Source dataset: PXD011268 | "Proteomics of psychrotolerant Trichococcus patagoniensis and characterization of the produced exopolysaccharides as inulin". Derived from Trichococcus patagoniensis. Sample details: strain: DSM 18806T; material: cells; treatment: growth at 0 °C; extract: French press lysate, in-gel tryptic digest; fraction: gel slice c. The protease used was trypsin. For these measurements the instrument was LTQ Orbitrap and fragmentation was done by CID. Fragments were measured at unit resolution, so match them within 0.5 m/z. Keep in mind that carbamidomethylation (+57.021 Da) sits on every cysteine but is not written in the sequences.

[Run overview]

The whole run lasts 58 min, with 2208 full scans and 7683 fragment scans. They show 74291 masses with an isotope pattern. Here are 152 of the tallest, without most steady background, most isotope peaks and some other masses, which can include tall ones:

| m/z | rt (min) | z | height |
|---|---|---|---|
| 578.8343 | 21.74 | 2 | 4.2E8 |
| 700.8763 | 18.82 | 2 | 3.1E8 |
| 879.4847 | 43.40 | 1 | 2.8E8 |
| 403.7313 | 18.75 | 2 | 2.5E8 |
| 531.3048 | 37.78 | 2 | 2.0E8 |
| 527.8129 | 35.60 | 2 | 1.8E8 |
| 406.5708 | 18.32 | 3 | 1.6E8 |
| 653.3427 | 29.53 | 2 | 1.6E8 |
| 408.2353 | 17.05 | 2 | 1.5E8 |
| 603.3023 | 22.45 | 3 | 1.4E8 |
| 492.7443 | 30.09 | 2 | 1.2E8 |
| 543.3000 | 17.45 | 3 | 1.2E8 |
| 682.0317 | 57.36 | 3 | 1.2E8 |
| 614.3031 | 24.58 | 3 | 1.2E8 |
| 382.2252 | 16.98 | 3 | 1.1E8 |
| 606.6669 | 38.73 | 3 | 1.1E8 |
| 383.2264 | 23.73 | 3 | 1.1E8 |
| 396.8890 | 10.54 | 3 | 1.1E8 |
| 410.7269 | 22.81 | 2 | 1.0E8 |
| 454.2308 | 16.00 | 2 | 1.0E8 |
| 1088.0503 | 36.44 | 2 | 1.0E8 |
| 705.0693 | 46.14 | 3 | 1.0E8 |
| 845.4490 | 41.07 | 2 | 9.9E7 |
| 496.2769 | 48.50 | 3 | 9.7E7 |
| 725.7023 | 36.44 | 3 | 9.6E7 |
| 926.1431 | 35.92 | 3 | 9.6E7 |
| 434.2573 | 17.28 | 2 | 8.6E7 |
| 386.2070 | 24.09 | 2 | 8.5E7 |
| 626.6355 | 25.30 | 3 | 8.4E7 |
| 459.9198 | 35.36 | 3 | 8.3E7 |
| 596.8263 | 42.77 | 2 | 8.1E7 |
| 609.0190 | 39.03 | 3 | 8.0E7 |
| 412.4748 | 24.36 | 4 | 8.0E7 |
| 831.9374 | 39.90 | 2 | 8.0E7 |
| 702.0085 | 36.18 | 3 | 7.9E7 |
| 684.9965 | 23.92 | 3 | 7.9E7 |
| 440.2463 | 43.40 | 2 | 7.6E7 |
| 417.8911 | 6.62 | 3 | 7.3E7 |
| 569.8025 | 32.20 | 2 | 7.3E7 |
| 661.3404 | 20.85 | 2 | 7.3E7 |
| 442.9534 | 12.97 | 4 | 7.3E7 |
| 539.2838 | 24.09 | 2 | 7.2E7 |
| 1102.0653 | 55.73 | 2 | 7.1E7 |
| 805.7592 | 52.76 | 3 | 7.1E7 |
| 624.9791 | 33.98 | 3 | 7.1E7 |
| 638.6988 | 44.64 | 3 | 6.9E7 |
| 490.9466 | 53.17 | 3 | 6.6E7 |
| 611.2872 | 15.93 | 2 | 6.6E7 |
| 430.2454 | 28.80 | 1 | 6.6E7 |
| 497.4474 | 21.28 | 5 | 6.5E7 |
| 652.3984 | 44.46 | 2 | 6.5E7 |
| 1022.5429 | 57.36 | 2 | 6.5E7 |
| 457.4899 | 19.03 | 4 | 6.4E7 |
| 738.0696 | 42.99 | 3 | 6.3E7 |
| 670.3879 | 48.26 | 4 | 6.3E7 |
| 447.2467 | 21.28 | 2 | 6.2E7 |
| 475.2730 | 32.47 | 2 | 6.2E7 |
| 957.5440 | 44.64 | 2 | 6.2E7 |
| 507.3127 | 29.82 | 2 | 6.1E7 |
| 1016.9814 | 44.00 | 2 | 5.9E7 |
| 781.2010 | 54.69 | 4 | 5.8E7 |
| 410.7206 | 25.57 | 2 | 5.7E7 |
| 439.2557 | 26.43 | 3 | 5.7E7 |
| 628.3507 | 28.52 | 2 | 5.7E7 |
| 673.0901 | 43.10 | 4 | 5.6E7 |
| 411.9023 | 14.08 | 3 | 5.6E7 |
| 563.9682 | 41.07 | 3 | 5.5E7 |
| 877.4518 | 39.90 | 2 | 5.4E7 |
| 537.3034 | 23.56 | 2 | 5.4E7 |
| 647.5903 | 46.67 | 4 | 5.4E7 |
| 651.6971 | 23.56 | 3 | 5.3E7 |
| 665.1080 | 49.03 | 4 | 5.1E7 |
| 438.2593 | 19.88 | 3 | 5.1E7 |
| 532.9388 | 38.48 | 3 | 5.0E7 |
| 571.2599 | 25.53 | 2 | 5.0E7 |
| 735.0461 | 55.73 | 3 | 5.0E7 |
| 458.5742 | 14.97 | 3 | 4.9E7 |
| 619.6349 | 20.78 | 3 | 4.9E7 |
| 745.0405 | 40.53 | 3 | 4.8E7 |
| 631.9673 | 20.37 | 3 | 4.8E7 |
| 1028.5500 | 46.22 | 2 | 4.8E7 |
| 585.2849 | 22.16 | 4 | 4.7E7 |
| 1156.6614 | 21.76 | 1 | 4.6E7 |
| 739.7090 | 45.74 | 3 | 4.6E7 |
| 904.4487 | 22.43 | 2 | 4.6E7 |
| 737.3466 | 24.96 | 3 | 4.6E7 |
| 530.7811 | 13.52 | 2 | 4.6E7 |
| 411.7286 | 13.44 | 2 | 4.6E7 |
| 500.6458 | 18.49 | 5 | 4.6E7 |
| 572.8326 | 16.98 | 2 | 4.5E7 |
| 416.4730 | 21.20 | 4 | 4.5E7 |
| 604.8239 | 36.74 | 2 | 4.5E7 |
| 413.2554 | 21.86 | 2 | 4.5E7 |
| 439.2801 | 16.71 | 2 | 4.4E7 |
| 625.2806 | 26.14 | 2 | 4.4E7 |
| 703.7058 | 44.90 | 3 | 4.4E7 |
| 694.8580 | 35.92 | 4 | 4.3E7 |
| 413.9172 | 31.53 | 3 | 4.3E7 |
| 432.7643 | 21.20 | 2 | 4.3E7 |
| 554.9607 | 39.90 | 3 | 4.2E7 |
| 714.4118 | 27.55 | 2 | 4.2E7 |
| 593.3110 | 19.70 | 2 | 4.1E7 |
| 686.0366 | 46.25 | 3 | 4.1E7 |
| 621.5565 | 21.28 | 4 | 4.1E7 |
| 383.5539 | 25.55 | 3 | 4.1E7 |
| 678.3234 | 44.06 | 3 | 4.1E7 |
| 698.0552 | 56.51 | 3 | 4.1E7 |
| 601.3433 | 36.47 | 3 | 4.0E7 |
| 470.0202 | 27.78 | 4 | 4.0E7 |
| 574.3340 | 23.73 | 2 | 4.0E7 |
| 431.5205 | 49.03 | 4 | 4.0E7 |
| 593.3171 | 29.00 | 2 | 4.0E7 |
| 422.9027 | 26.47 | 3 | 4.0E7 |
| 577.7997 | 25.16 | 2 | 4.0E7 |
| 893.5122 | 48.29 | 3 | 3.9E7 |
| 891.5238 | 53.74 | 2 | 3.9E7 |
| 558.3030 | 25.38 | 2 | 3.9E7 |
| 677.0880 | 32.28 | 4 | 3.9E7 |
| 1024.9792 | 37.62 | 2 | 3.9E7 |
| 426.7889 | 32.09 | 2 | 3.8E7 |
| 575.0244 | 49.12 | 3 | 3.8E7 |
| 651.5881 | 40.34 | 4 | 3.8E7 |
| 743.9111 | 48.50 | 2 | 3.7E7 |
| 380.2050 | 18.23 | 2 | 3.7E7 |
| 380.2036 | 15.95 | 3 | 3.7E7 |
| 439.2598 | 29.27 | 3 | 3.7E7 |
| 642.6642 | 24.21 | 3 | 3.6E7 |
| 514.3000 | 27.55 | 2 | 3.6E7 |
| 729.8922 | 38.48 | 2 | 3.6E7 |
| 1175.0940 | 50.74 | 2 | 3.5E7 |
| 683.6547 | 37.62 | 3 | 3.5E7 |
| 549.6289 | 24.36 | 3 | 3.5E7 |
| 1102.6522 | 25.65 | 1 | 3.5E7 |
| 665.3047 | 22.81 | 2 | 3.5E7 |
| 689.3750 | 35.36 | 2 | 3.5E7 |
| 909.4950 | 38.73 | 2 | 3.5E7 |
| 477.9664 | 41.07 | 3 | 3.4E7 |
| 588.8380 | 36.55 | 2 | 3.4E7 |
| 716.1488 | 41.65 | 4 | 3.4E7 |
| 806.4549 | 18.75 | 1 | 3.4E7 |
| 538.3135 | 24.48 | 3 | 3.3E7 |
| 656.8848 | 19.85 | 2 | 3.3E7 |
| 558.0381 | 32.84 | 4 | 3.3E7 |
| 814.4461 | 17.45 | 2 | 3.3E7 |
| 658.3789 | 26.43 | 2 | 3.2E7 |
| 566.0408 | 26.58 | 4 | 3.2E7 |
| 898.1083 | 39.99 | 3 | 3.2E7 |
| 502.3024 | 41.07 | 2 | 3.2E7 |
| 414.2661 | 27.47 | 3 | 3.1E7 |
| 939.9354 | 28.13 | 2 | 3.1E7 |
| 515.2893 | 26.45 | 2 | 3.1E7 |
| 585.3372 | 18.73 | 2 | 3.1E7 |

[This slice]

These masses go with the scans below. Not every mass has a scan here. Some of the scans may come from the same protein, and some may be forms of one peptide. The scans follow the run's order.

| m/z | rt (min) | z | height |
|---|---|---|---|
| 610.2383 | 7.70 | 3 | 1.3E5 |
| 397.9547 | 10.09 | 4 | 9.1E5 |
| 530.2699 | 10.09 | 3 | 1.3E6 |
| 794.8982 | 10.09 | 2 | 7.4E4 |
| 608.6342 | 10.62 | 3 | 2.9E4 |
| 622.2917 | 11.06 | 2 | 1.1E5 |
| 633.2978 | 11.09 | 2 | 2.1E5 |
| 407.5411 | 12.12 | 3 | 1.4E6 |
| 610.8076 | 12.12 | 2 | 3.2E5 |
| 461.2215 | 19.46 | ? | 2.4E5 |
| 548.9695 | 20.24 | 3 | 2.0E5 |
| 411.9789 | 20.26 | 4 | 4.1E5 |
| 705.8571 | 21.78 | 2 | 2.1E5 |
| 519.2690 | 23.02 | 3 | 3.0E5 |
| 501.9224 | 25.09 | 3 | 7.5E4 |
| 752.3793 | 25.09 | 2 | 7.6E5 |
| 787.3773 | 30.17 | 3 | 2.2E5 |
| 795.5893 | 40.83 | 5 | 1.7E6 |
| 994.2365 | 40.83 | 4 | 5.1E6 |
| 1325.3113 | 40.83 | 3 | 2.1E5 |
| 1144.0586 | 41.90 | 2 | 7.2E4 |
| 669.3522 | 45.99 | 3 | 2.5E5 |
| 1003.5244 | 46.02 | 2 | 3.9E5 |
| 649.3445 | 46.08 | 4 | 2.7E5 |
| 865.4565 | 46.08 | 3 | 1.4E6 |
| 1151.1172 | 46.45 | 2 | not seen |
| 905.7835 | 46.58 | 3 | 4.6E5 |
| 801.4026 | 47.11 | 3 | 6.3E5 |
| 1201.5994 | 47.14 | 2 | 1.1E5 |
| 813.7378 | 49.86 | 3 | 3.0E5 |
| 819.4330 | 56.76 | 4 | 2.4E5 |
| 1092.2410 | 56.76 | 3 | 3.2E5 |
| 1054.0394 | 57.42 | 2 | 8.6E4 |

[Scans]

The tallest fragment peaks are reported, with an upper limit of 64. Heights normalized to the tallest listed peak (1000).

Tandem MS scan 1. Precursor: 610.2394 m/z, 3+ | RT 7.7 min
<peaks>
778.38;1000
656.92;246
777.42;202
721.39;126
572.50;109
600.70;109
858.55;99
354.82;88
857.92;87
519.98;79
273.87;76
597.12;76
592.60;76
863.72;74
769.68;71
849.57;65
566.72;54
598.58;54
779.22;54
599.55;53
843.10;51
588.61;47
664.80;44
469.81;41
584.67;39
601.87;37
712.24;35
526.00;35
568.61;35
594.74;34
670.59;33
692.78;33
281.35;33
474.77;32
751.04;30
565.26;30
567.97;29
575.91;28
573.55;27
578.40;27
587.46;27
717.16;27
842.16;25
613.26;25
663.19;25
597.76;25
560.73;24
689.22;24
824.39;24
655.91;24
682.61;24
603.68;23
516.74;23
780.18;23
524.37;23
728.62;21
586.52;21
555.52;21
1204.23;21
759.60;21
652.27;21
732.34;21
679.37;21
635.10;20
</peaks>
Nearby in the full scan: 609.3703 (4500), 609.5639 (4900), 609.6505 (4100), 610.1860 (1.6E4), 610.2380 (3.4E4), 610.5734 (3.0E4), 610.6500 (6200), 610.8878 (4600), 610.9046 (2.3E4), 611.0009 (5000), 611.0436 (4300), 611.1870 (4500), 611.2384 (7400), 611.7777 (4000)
Ions assigned: y14+++ at 572.50 | y10++ at 613.26 | y11++ at 656.92 | y12++ at 721.39 | y13++ at 778.38 | y14++ at 858.55
Best match: LCNESGECCGNGCRR (99%)

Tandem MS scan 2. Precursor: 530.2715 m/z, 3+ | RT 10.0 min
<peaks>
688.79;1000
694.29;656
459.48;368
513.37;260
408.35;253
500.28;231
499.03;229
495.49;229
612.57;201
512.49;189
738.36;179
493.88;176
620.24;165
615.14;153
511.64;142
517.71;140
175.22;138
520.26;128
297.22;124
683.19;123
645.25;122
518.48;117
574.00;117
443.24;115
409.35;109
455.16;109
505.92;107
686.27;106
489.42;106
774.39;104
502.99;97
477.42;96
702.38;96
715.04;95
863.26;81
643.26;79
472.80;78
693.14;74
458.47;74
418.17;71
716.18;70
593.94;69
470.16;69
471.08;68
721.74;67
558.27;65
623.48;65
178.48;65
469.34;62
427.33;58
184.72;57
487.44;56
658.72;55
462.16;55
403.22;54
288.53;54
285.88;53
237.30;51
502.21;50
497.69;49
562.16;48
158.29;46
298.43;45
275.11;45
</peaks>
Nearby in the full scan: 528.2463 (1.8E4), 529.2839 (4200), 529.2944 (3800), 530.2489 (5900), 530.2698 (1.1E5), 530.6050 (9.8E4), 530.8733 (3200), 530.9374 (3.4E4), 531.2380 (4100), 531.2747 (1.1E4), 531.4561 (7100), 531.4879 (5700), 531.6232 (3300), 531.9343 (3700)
Ions assigned: y3+ at 275.11 | b7++ at 408.35 | y5+ at 443.24 | y13+++ at 459.48 | b8++ at 472.80 | b10++ at 574.00 | b5+ at 615.14 | y12++ at 620.24 | y7+ at 645.25 | b6+ or b13++ at 686.27 | y13++ at 688.79 | b14++ at 721.74 | y14++ at 738.36 | y8+ at 774.39
Best match: IVHQHAEEMAPAGAK (99%)

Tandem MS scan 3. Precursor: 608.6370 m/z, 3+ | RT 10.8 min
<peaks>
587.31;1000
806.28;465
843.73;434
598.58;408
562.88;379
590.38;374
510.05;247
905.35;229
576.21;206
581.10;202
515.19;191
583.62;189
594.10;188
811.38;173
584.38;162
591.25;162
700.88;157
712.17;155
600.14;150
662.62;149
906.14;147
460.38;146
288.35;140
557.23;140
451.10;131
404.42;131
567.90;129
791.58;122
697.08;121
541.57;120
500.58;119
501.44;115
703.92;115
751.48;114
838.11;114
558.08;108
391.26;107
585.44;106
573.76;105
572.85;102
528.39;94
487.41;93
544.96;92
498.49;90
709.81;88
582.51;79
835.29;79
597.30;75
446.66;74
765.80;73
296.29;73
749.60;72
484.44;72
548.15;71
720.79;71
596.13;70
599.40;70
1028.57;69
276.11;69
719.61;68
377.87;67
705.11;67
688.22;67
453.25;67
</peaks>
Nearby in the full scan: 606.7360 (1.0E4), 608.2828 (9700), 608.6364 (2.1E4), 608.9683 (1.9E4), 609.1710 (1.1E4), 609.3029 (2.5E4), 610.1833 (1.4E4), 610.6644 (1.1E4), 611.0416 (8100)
Ions assigned: y8++ at 453.25 | b8++ at 460.38 | b9++ or y9++ at 510.05 | y4+ at 515.19 | y15+++ at 562.88 | b11-H2O++ at 572.85 | y7+ at 806.28 | y15++ at 843.73 | y8+ at 905.35
Best match: HPAKM[Oxidation]QPIVGSM[Oxidation]NPER (99%)

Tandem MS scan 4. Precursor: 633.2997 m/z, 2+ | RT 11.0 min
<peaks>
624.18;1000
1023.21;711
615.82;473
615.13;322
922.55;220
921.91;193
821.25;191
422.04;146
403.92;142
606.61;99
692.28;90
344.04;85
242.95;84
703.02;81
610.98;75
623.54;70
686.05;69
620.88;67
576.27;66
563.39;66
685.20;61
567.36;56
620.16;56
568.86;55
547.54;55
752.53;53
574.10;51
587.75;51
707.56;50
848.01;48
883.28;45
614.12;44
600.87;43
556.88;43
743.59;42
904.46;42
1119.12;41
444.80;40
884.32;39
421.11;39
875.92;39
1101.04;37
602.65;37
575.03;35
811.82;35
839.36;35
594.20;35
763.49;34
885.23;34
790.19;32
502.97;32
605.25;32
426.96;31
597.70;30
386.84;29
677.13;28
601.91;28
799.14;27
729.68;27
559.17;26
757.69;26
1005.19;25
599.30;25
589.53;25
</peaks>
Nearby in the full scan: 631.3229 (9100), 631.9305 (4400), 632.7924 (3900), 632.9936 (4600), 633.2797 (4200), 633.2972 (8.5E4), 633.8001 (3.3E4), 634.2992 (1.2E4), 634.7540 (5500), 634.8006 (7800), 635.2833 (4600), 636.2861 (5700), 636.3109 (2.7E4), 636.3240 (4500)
Ions assigned: b3+ at 242.95 | b4+ at 344.04 | b5-H2O+ at 426.96 | y5+ at 563.39 | b6+ at 574.10 | p-H2O++ at 624.18 | b7-H2O+ at 685.20 | b7-NH3+ at 686.05 | y6+ at 692.28 | b7+ at 703.02 | b8+ at 790.19 | y7+ at 821.25 | y8+ at 922.55 | y9+ at 1023.21
Best match: NGATTEESDTIK (99%)

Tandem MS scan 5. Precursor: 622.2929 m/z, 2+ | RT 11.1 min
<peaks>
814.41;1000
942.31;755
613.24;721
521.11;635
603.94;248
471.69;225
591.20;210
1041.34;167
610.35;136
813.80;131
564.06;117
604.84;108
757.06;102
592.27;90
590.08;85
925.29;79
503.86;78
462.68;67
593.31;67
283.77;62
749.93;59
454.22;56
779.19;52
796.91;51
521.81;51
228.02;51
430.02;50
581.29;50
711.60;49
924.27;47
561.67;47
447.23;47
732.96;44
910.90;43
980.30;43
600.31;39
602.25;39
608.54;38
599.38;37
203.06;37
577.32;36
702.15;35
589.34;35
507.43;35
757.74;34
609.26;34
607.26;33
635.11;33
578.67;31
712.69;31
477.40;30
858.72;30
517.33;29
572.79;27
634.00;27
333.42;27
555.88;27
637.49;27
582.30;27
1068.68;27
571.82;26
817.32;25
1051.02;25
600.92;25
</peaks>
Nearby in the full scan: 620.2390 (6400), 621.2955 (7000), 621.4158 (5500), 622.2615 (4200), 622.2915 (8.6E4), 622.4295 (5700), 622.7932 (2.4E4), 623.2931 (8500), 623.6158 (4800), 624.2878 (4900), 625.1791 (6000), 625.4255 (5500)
Ions assigned: b2+ at 203.06 | y2-H2O+ at 228.02 | y4+ at 447.23 | y8++ at 471.69 | y9++ at 521.11 | y5+ at 610.35 | p-H2O++ at 613.24 | y6+ at 757.06 | b7-H2O+ at 779.19 | y7+ at 814.41 | y8-H2O+ at 924.27 | y8-NH3+ at 925.29 | y8+ at 942.31 | b9-H2O+ at 980.30 | y9+ at 1041.34
Best match: TTVQGM[Oxidation]YNSAR (99%)

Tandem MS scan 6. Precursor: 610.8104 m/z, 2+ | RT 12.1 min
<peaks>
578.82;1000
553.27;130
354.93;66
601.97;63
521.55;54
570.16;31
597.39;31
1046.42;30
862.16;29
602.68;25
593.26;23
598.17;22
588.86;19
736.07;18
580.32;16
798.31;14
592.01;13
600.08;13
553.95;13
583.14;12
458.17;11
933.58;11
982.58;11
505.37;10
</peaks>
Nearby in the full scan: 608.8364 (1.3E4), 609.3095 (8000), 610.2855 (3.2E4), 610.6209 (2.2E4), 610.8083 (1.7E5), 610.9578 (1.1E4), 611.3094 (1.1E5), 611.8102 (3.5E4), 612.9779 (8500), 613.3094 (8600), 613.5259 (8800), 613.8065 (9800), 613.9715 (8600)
Ions assigned: y9++ at 553.27 | p-H2O++ at 601.97 | b7+ at 862.16 | b9+ at 1046.42
Best match: DVNRTM[Oxidation]EALR (90%)

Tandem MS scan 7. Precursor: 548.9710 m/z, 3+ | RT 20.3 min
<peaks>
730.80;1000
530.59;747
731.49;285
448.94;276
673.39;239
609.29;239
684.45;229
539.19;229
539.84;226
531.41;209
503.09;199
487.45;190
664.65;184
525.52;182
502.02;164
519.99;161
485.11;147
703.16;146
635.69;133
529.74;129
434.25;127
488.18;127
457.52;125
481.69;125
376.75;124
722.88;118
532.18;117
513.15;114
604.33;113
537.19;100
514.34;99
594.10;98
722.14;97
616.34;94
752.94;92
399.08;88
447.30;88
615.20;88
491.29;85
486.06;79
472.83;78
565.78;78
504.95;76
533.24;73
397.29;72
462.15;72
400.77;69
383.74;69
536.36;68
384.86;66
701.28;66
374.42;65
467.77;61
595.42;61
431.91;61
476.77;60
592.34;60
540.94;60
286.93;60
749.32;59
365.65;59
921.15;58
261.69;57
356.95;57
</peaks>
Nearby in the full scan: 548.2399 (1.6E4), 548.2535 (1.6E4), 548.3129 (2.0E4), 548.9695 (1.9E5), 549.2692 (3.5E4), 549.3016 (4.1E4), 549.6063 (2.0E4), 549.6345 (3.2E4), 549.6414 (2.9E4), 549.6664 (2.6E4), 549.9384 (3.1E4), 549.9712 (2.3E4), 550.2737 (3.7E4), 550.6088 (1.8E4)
Ions assigned: y3+ at 374.42 | y8++ at 472.83 | y14+++ at 525.52 | y9++ at 530.59 | y10++ at 565.78 | y5+ at 604.33 | y11++ at 609.29 | y12++ at 673.39 | b7+ at 701.28 | y13++ at 730.80
Best match: ALDQSADKIVETAKR (99%)

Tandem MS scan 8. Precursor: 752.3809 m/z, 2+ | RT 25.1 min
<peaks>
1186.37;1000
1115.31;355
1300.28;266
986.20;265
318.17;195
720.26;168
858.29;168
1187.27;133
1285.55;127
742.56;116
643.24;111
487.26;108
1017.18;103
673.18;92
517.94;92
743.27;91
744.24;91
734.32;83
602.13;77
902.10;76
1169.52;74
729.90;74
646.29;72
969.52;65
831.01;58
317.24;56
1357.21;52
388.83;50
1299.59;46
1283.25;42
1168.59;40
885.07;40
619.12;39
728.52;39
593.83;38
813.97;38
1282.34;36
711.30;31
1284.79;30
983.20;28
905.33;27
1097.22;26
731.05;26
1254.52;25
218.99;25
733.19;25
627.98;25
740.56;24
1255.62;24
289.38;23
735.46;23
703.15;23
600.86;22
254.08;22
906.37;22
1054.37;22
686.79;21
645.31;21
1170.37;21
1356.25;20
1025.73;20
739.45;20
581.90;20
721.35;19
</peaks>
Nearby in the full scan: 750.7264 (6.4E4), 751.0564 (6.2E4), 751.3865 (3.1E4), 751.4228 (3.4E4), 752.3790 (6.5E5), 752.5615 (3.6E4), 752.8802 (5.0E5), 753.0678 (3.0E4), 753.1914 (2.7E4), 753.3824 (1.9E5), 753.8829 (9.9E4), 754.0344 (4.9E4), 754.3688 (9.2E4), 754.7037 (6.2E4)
Ions assigned: b2+ at 218.99 | b3+ at 318.17 | b4+ at 388.83 | y5+ at 487.26 | b5+ at 517.94 | y12++ at 593.83 | y6+ at 602.13 | b6-H2O+ at 627.98 | y13++ at 643.24 | y7+ at 673.18 | p-H2O++ at 743.27 | b8-NH3+ at 813.97 | b8+ at 831.01 | y9+ at 858.29 | b9-NH3+ at 885.07 | b9+ at 902.10 | y10+ at 986.20 | b10+ at 1017.18 | y11-H2O+ at 1097.22 | y11+ at 1115.31 | y12+ at 1186.37 | b13-H2O+ at 1282.34 | b13-NH3+ at 1283.25 | y13+ at 1285.55 | b13+ at 1300.28
Best match: M[Oxidation]AVAEQNAADGLLGK (99%)

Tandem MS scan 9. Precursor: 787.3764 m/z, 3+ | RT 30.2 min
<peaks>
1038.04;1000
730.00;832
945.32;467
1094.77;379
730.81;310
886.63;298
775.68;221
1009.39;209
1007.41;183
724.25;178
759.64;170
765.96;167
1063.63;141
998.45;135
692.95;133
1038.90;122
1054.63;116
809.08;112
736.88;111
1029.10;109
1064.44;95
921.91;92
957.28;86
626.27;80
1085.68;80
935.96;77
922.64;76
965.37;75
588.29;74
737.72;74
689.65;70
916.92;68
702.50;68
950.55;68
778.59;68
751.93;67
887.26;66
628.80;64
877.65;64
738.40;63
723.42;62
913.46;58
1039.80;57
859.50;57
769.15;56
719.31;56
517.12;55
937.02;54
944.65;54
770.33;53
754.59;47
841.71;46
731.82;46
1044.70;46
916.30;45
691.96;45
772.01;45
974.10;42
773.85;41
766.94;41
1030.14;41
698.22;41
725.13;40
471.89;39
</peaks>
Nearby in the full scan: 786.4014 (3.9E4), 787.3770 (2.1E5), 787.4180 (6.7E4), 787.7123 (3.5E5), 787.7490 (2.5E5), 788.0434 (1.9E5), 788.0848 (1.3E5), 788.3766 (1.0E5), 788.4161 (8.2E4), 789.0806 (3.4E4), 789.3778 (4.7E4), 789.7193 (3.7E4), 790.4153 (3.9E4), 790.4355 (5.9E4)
Ions assigned: y6+ at 588.29 | y12++ at 626.27 | b12++ at 628.80 | y21+++ at 730.00 | y9+ at 886.63 | b9+ at 965.37 | b20-H2O++ at 998.45 | b20++ at 1007.41 | y21++ at 1094.77
Best match: ATVDGDKDYGSM[Oxidation]M[Oxidation]AGQIAGLISK (99%)

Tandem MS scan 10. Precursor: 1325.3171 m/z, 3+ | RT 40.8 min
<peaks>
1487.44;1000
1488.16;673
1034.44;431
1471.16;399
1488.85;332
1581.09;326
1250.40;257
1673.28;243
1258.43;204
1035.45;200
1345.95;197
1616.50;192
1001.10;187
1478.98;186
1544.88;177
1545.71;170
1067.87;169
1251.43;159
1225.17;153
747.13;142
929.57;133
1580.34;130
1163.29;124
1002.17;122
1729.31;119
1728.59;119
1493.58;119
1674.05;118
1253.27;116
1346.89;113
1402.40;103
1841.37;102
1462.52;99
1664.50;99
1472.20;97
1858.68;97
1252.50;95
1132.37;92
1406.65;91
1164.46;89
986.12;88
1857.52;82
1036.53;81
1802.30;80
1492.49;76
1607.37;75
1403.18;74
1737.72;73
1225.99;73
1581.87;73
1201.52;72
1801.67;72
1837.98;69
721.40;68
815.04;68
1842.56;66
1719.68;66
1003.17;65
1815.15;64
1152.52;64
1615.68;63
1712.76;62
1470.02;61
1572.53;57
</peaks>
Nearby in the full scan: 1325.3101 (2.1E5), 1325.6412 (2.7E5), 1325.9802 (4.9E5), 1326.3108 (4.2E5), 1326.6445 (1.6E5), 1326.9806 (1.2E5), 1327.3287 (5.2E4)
Ions assigned: y7+ at 721.40 | b8+ at 815.04 | y18++ at 986.12 | b10+ at 1001.10 | b10+ iso1 at 1002.17 | y10+ at 1034.44 | y10+ iso1 at 1035.45 | y19++ at 1067.87 | y20++ at 1132.37 | y11+ at 1163.29 | y11+ iso1 at 1164.46 | y12+ at 1250.40 | y12+ iso1 at 1251.43 | y22++ at 1253.27 | y24++ at 1345.95 | y25++ at 1402.40 | b26++ at 1406.65 | b27++ at 1471.16 | y27++ at 1487.44 | y14+ at 1492.49 | y28++ at 1544.88 | y29++ at 1580.34 | y30++ at 1615.68 | y31++ at 1673.28 | y33++ at 1801.67 | y17+ at 1857.52 | y17+ iso1 at 1858.68
Best match: MAVAEQNAADGLLGKEIEYISYDNKSEPSESTSVATR (99%)

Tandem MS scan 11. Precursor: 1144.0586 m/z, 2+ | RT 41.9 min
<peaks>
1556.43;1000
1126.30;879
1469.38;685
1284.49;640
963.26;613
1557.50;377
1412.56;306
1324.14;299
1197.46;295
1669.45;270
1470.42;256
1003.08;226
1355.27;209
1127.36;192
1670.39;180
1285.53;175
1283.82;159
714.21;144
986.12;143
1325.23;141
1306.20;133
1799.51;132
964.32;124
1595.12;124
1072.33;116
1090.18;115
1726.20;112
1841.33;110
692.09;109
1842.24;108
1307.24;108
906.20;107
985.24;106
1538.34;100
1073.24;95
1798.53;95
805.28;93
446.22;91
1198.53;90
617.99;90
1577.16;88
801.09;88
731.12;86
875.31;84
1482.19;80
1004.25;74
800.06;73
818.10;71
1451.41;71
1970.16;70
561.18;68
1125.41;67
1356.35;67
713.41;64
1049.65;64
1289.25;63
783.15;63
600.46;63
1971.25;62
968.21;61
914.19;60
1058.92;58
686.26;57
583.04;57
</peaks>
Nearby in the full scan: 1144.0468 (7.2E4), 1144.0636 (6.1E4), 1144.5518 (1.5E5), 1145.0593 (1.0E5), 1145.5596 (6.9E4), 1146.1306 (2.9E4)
Ions assigned: y4+ at 446.22 | y5+ at 561.18 | b6+ at 617.99 | y6+ at 692.09 | b7-NH3+ at 714.21 | b7+ at 731.12 | b8-H2O+ at 800.06 | b8-NH3+ at 801.09 | y7+ at 805.28 | b8+ at 818.10 | b9+ at 875.31 | y8+ at 906.20 | b10-H2O+ at 914.19 | y9+ at 963.26 | y9+ iso1 at 964.32 | b11-H2O+ at 985.24 | b11-NH3+ at 986.12 | b11+ at 1003.08 | b11+ iso1 at 1004.25 | y21-H2O++ at 1049.65 | y21++ at 1058.92 | b12-H2O+ at 1072.33 | b12+ at 1090.18 | y10+ at 1126.30 | y10+ iso1 at 1127.36 | y11+ at 1197.46 | y11+ iso1 at 1198.53 | y12+ at 1284.49 | y12+ iso1 at 1285.53 | b14-H2O+ at 1306.20 | b14-H2O+ iso1 at 1307.24 | b14+ at 1324.14 | b14+ iso1 at 1325.23 | y13+ at 1355.27 | y13+ iso1 at 1356.35 | y14+ at 1412.56 | y15-H2O+ at 1451.41 | y15+ at 1469.38 | y15+ iso1 at 1470.42 | b16+ at 1482.19 | y16+ at 1556.43 | y16+ iso1 at 1557.50 | y17+ at 1669.45 | y17+ iso1 at 1670.39 | y18+ at 1798.53
Best match: LGGNFELSGGASAYGTLMDEGIK (99%)

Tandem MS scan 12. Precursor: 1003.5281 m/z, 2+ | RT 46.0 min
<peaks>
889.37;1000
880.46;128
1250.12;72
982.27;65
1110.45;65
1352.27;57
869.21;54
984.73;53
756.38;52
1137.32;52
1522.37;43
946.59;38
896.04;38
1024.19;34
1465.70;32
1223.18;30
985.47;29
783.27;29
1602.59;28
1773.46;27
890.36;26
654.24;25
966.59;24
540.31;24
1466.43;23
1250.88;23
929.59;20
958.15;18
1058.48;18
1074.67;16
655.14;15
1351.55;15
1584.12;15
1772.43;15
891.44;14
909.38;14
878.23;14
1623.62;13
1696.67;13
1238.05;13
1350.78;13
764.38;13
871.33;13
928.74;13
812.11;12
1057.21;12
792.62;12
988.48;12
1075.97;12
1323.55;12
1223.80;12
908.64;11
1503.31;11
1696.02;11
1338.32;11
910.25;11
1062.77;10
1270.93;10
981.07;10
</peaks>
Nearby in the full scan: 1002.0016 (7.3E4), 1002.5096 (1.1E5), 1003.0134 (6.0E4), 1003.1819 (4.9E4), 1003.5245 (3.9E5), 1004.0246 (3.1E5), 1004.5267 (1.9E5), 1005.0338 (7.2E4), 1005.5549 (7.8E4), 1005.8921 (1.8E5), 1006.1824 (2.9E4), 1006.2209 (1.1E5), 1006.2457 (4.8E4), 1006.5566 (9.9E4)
Ions assigned: b7+ at 654.24 | b8+ at 783.27 | y7+ at 869.21 | y16-H2O++ at 880.46 | y16++ at 889.37 | b9+ at 896.04 | y8+ at 982.27 | b10+ at 1024.19 | y9+ at 1110.45 | b11+ at 1137.32 | y12+ at 1465.70 | b14+ at 1466.43
Best match: IDPGTGLELQLITDTEYK (99%)

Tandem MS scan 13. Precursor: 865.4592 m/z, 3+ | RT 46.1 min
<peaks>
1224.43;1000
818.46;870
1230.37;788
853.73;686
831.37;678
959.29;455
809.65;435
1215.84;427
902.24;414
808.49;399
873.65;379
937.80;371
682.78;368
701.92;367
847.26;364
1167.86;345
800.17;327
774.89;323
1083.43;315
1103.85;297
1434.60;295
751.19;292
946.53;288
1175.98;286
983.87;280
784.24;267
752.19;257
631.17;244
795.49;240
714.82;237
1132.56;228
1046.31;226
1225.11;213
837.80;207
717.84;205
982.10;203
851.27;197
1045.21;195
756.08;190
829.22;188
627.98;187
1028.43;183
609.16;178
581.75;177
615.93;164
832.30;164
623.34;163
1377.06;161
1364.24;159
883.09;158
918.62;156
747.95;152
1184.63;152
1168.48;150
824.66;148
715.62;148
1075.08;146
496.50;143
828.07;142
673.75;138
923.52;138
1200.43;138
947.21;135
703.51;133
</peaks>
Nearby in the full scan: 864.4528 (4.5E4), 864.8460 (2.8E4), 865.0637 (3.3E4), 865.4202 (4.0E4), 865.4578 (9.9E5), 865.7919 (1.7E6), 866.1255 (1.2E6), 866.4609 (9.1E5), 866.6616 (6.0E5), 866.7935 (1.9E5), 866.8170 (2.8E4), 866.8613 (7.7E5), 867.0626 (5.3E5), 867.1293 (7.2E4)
Ions assigned: y13++ at 609.16 | b11++ at 615.93 | y6+ at 631.17 | y14-H2O++ at 673.75 | y14++ at 682.78 | b13++ at 717.84 | y15++ at 756.08 | b14++ at 774.89 | b15++ at 818.46 | y8+ at 831.37 | y8+ iso1 at 832.30 | b16-H2O++ at 837.80 | b16++ at 847.26 | y9+ at 902.24 | b18-H2O++ at 937.80 | y10+ at 959.29 | y19++ at 983.87 | y11+ at 1046.31 | b10+ at 1083.43 | b21++ at 1103.85 | b22++ at 1132.56 | b23++ at 1167.86 | y23++ at 1184.63 | b24++ at 1224.43 | b13+ at 1434.60
Best match: LITNSVLDKVFFGNSGAEANEGAIK (99%)

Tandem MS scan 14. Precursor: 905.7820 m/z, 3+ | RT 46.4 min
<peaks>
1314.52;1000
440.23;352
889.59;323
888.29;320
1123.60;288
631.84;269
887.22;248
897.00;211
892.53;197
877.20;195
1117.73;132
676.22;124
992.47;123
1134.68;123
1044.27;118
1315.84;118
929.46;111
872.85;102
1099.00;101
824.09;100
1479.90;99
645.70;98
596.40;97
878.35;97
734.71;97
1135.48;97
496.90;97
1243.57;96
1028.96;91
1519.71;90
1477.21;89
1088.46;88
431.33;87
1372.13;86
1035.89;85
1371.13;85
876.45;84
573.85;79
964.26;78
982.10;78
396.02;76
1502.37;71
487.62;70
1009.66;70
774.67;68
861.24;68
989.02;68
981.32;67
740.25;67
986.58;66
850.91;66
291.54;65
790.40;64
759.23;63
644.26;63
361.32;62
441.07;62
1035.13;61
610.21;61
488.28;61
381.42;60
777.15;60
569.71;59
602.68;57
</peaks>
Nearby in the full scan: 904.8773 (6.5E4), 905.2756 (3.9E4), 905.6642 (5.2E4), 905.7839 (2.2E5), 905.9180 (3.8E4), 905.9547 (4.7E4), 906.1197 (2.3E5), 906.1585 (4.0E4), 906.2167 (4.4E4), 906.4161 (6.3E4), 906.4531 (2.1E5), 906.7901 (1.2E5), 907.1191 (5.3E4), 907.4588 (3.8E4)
Ions assigned: none made
Best match: not identified

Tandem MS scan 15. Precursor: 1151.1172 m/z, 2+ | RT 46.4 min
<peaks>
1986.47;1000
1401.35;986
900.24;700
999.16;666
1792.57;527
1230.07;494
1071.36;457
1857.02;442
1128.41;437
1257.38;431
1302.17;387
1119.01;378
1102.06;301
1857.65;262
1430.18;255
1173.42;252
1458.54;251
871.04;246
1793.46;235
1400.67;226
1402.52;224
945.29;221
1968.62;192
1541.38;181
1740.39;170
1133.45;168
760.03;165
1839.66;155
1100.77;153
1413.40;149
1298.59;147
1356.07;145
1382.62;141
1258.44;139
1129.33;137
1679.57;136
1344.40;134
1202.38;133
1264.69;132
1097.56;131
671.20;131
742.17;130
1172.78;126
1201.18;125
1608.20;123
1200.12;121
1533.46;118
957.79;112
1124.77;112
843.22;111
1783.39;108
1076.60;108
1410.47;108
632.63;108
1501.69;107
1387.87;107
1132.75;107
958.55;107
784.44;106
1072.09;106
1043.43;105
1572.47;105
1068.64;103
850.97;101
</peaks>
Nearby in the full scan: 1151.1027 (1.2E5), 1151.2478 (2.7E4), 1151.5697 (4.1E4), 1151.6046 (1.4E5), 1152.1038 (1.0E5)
Ions assigned: b7-H2O+ at 742.17 | b7+ at 760.03 | y8+ at 843.22 | b8-NH3+ at 871.04 | y9+ at 900.24 | y10+ at 999.16 | y20++ at 1072.09 | y11+ at 1128.41 | y11+ iso1 at 1129.33 | b11+ at 1173.42 | y13+ at 1298.59 | b12+ at 1302.17 | b13+ at 1401.35 | b13+ iso1 at 1402.52 | y14+ at 1413.40 | b14+ at 1458.54 | y15+ at 1541.38 | b15+ at 1572.47 | b18-H2O+ at 1839.66 | b18+ at 1857.65 | b19-H2O+ at 1968.62
Best match: SAFVIELQDGLEVGNSVVEPAK (90%)

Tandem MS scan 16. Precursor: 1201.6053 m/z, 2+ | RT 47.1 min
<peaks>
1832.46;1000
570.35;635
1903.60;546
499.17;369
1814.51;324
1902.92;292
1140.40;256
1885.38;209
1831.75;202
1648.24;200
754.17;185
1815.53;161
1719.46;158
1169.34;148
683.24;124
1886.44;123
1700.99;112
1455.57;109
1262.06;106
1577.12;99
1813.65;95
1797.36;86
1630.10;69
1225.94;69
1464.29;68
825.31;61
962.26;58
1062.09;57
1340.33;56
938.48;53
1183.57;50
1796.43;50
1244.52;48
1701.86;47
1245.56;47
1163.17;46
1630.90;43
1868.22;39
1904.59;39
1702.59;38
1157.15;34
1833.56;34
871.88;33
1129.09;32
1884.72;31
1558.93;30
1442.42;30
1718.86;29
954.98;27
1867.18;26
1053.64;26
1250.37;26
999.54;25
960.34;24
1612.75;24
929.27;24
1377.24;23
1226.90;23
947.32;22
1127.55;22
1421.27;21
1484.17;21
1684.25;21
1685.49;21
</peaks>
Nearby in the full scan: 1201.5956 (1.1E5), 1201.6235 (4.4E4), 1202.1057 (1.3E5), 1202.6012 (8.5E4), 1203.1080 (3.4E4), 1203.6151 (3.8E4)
Ions assigned: y4+ at 499.17 | y5+ or y11++ at 570.35 | y6+ at 683.24 | y7+ at 754.17 | y8+ at 825.31 | b8-H2O+ at 929.27 | y9+ at 938.48 | b8+ at 947.32 | b9+ at 1062.09 | y11+ at 1140.40 | b10+ at 1163.17 | b11+ at 1262.06 | y13+ at 1340.33 | y14+ at 1455.57 | b13+ at 1464.29 | b15+ at 1648.24 | b16-NH3+ at 1702.59 | b16+ at 1719.46 | b17-H2O+ at 1814.51 | b17+ at 1832.46 | b17+ iso1 at 1833.56 | b18+ at 1903.60 | b18+ iso1 at 1904.59
Best match: EFAEENNLDTVSDLAALAPNLR (99%)

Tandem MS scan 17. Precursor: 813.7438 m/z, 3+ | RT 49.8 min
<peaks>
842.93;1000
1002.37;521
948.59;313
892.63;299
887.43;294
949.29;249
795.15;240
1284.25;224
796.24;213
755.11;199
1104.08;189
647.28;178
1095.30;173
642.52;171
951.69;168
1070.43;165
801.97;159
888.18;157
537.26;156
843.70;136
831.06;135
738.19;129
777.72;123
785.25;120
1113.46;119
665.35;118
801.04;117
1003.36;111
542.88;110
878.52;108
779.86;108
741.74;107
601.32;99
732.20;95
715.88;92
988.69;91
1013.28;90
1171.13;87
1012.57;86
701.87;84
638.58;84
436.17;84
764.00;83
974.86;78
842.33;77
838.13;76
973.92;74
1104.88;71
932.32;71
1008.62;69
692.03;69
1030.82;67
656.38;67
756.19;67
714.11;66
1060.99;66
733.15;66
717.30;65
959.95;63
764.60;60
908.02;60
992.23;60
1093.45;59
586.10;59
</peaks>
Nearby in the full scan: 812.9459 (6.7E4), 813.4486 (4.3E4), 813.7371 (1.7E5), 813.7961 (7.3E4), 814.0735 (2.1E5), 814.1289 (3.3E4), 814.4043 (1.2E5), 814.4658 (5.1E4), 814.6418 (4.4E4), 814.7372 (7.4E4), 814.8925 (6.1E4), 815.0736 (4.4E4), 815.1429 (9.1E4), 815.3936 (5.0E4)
Ions assigned: y4+ at 436.17 | y5+ at 537.26 | y6-H2O+ at 647.28 | y6+ at 665.35 | b6+ at 717.30 | b15++ at 888.18 | b17++ at 1002.37 | y9+ at 1008.62
Best match: ALCDEKDILLIFDEVQTGM[Oxidation]GR (80%)

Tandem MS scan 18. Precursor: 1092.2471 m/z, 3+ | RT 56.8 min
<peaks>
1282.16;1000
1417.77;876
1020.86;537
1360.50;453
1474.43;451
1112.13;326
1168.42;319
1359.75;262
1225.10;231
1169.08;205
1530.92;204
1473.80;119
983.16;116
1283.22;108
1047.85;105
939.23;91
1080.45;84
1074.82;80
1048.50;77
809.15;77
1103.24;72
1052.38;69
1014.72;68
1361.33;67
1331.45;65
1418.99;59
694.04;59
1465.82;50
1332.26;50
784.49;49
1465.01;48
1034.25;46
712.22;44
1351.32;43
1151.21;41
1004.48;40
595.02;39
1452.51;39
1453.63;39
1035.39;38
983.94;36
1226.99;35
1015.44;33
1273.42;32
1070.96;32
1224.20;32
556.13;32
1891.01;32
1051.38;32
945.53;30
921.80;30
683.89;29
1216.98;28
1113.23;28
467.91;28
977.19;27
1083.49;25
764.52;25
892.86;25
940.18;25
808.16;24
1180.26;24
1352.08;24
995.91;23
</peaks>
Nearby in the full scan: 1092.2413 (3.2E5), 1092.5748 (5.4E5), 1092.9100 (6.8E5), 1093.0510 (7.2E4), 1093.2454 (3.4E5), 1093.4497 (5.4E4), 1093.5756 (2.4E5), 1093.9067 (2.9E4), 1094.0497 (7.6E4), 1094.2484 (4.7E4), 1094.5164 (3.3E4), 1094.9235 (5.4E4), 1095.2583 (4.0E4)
Ions assigned: y13++ at 784.49 | y26+++ at 983.16 | y17++ at 1004.48 | y27+++ at 1020.86 | y18++ at 1047.85 | y19++ at 1112.13 | y20++ at 1168.42 | y21++ at 1225.10 | y22++ at 1282.16 | y24-H2O++ at 1351.32 | y24++ at 1360.50 | y25++ at 1417.77 | y12+ at 1452.51 | y12+ iso1 at 1453.63 | b26++ at 1465.01 | y26++ at 1474.43 | y27++ at 1530.92
Best match: TLLLDGVNLIQSVELVDGETEERYQLAEK (99%)

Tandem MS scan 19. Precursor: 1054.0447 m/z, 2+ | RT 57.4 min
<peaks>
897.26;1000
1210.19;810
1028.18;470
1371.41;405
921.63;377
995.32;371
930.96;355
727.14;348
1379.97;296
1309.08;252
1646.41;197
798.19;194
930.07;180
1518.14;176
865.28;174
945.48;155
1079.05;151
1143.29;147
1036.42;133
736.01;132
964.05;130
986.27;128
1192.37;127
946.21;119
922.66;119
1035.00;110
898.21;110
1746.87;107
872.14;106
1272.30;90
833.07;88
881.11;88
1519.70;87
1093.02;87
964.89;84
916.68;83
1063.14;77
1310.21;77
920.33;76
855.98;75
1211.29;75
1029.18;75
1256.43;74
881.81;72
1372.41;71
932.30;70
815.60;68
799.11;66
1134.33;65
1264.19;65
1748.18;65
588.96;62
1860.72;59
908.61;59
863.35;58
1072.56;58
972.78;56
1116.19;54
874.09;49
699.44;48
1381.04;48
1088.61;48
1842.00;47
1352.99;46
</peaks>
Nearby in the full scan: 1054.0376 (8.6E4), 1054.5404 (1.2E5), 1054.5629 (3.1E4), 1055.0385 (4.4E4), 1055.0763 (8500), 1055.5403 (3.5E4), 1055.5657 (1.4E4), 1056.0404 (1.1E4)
Ions assigned: y5+ at 588.96 | b7+ at 727.14 | y6+ at 736.01 | b8+ at 798.19 | b8+ iso1 at 799.11 | b16++ at 874.09 | b9+ or y16++ at 897.26 | b17++ at 930.96 | y8-H2O+ at 946.21 | y8+ at 964.05 | y8+ iso1 at 964.89 | b18++ at 995.32 | b10+ at 1028.18 | b10+ iso1 at 1029.18 | y9+ at 1079.05 | b11+ at 1143.29 | y10-H2O+ at 1192.37 | y10+ at 1210.19 | y10+ iso1 at 1211.29 | b12+ at 1272.30 | b13+ at 1371.41 | b13+ iso1 at 1372.41 | b15+ at 1646.41 | b17+ at 1860.72
Best match: AEIDKAVAVMDEVFQTIEV (99%)

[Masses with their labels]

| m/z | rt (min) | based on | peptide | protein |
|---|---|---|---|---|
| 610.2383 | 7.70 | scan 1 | LCNESGECCGNGCRR | UPF0251 protein C8U37_10850 (A0A2T5IL03) |
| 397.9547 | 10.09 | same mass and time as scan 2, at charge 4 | IVHQHAEEMAPAGAK | Amidohydrolase (A0A2T5IQY2) |
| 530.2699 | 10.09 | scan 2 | IVHQHAEEMAPAGAK | Amidohydrolase (A0A2T5IQY2) |
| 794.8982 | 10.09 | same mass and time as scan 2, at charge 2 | IVHQHAEEMAPAGAK | Amidohydrolase (A0A2T5IQY2) |
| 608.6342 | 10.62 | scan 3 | HPAKM[Oxidation]QPIVGSM[Oxidation]NPER | Putative oxidoreductase (A0A2T5IJK2) |
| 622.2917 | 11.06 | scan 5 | TTVQGM[Oxidation]YNSAR | UPF0251 protein C8U37_10850 (A0A2T5IL03) |
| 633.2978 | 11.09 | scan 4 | NGATTEESDTIK | Amino acid/amide ABC transporter substrate-binding protein (HAAT family) (A0A2T5IMD8) |
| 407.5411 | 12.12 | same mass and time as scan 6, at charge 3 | DVNRTM[Oxidation]EALR | Putative dehydrogenase (A0A2T5IJY0) |
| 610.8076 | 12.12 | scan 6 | DVNRTM[Oxidation]EALR | Putative dehydrogenase (A0A2T5IJY0) |
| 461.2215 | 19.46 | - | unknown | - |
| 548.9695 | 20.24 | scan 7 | ALDQSADKIVETAKR | rpsJ |
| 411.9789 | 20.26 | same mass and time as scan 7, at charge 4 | ALDQSADKIVETAKR | rpsJ |
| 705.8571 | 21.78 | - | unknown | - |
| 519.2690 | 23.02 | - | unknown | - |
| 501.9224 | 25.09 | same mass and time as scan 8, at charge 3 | M[Oxidation]AVAEQNAADGLLGK | Amino acid/amide ABC transporter substrate-binding protein (HAAT family) (A0A2T5IMD8) |
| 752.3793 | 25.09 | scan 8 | M[Oxidation]AVAEQNAADGLLGK | Amino acid/amide ABC transporter substrate-binding protein (HAAT family) (A0A2T5IMD8) |
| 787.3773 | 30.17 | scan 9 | ATVDGDKDYGSM[Oxidation]M[Oxidation]AGQIAGLISK | Probable nitronate monooxygenase (A0A2T5IKH5) |
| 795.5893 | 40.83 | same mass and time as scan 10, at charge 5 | MAVAEQNAADGLLGKEIEYISYDNKSEPSESTSVATR | Amino acid/amide ABC transporter substrate-binding protein (HAAT family) (A0A2T5IMD8) |
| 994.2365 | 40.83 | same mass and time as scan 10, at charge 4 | MAVAEQNAADGLLGKEIEYISYDNKSEPSESTSVATR | Amino acid/amide ABC transporter substrate-binding protein (HAAT family) (A0A2T5IMD8) |
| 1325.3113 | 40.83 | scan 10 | MAVAEQNAADGLLGKEIEYISYDNKSEPSESTSVATR | Amino acid/amide ABC transporter substrate-binding protein (HAAT family) (A0A2T5IMD8) |
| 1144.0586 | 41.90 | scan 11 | LGGNFELSGGASAYGTLMDEGIK | Amino acid/amide ABC transporter substrate-binding protein (HAAT family) (A0A2T5IMD8) |
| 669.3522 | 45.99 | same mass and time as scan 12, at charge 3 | IDPGTGLELQLITDTEYK | Uncharacterized protein (A0A2T5IQE3) |
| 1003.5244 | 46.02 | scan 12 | IDPGTGLELQLITDTEYK | Uncharacterized protein (A0A2T5IQE3) |
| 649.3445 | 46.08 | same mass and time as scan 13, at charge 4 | LITNSVLDKVFFGNSGAEANEGAIK | argD |
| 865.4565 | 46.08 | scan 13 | LITNSVLDKVFFGNSGAEANEGAIK | argD |
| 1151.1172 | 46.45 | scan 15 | SAFVIELQDGLEVGNSVVEPAK | Amino acid/amide ABC transporter substrate-binding protein (HAAT family) (A0A2T5IMD8) |
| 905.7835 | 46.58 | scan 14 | unknown | - |
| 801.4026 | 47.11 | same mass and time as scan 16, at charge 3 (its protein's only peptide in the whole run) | EFAEENNLDTVSDLAALAPNLR | Osmoprotectant transport system substrate-binding protein (A0A2T5IMF5) (rests on one peptide) |
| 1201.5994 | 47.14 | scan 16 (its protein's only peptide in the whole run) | EFAEENNLDTVSDLAALAPNLR | Osmoprotectant transport system substrate-binding protein (A0A2T5IMF5) (rests on one peptide) |
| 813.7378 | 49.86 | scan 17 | ALCDEKDILLIFDEVQTGM[Oxidation]GR (uncertain) | argD, if the peptide is right |
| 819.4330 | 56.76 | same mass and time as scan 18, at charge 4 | TLLLDGVNLIQSVELVDGETEERYQLAEK | Putative dehydrogenase (A0A2T5IJY0) |
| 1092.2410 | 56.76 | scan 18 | TLLLDGVNLIQSVELVDGETEERYQLAEK | Putative dehydrogenase (A0A2T5IJY0) |
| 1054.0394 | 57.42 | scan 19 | AEIDKAVAVMDEVFQTIEV | argD |

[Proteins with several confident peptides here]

- Scans 1 and 5: 2 peptides of UPF0251 protein C8U37_10850 (C8U37_10850, A0A2T5IL03). These scans cover residues 64-74 and 96-110 of its 149 residues.
- Scans 4, 8, 10, 11 and 15: 5 peptides of Amino acid/amide ABC transporter substrate-binding protein (HAAT family) (C8U37_106109, A0A2T5IMD8). These scans cover residues 20-91 and 361-382 of its 382 residues.
- Scans 6 and 18: 2 peptides of Putative dehydrogenase (C8U37_11045, A0A2T5IJY0). These scans cover residues 246-274 and 312-321 of its 331 residues.
- Scans 13 and 19: 2 peptides of Acetylornithine aminotransferase (argD, A0A2T5IIL7). These scans cover residues 90-114 and 380-398 of its 398 residues. Scan 17 may belong here too.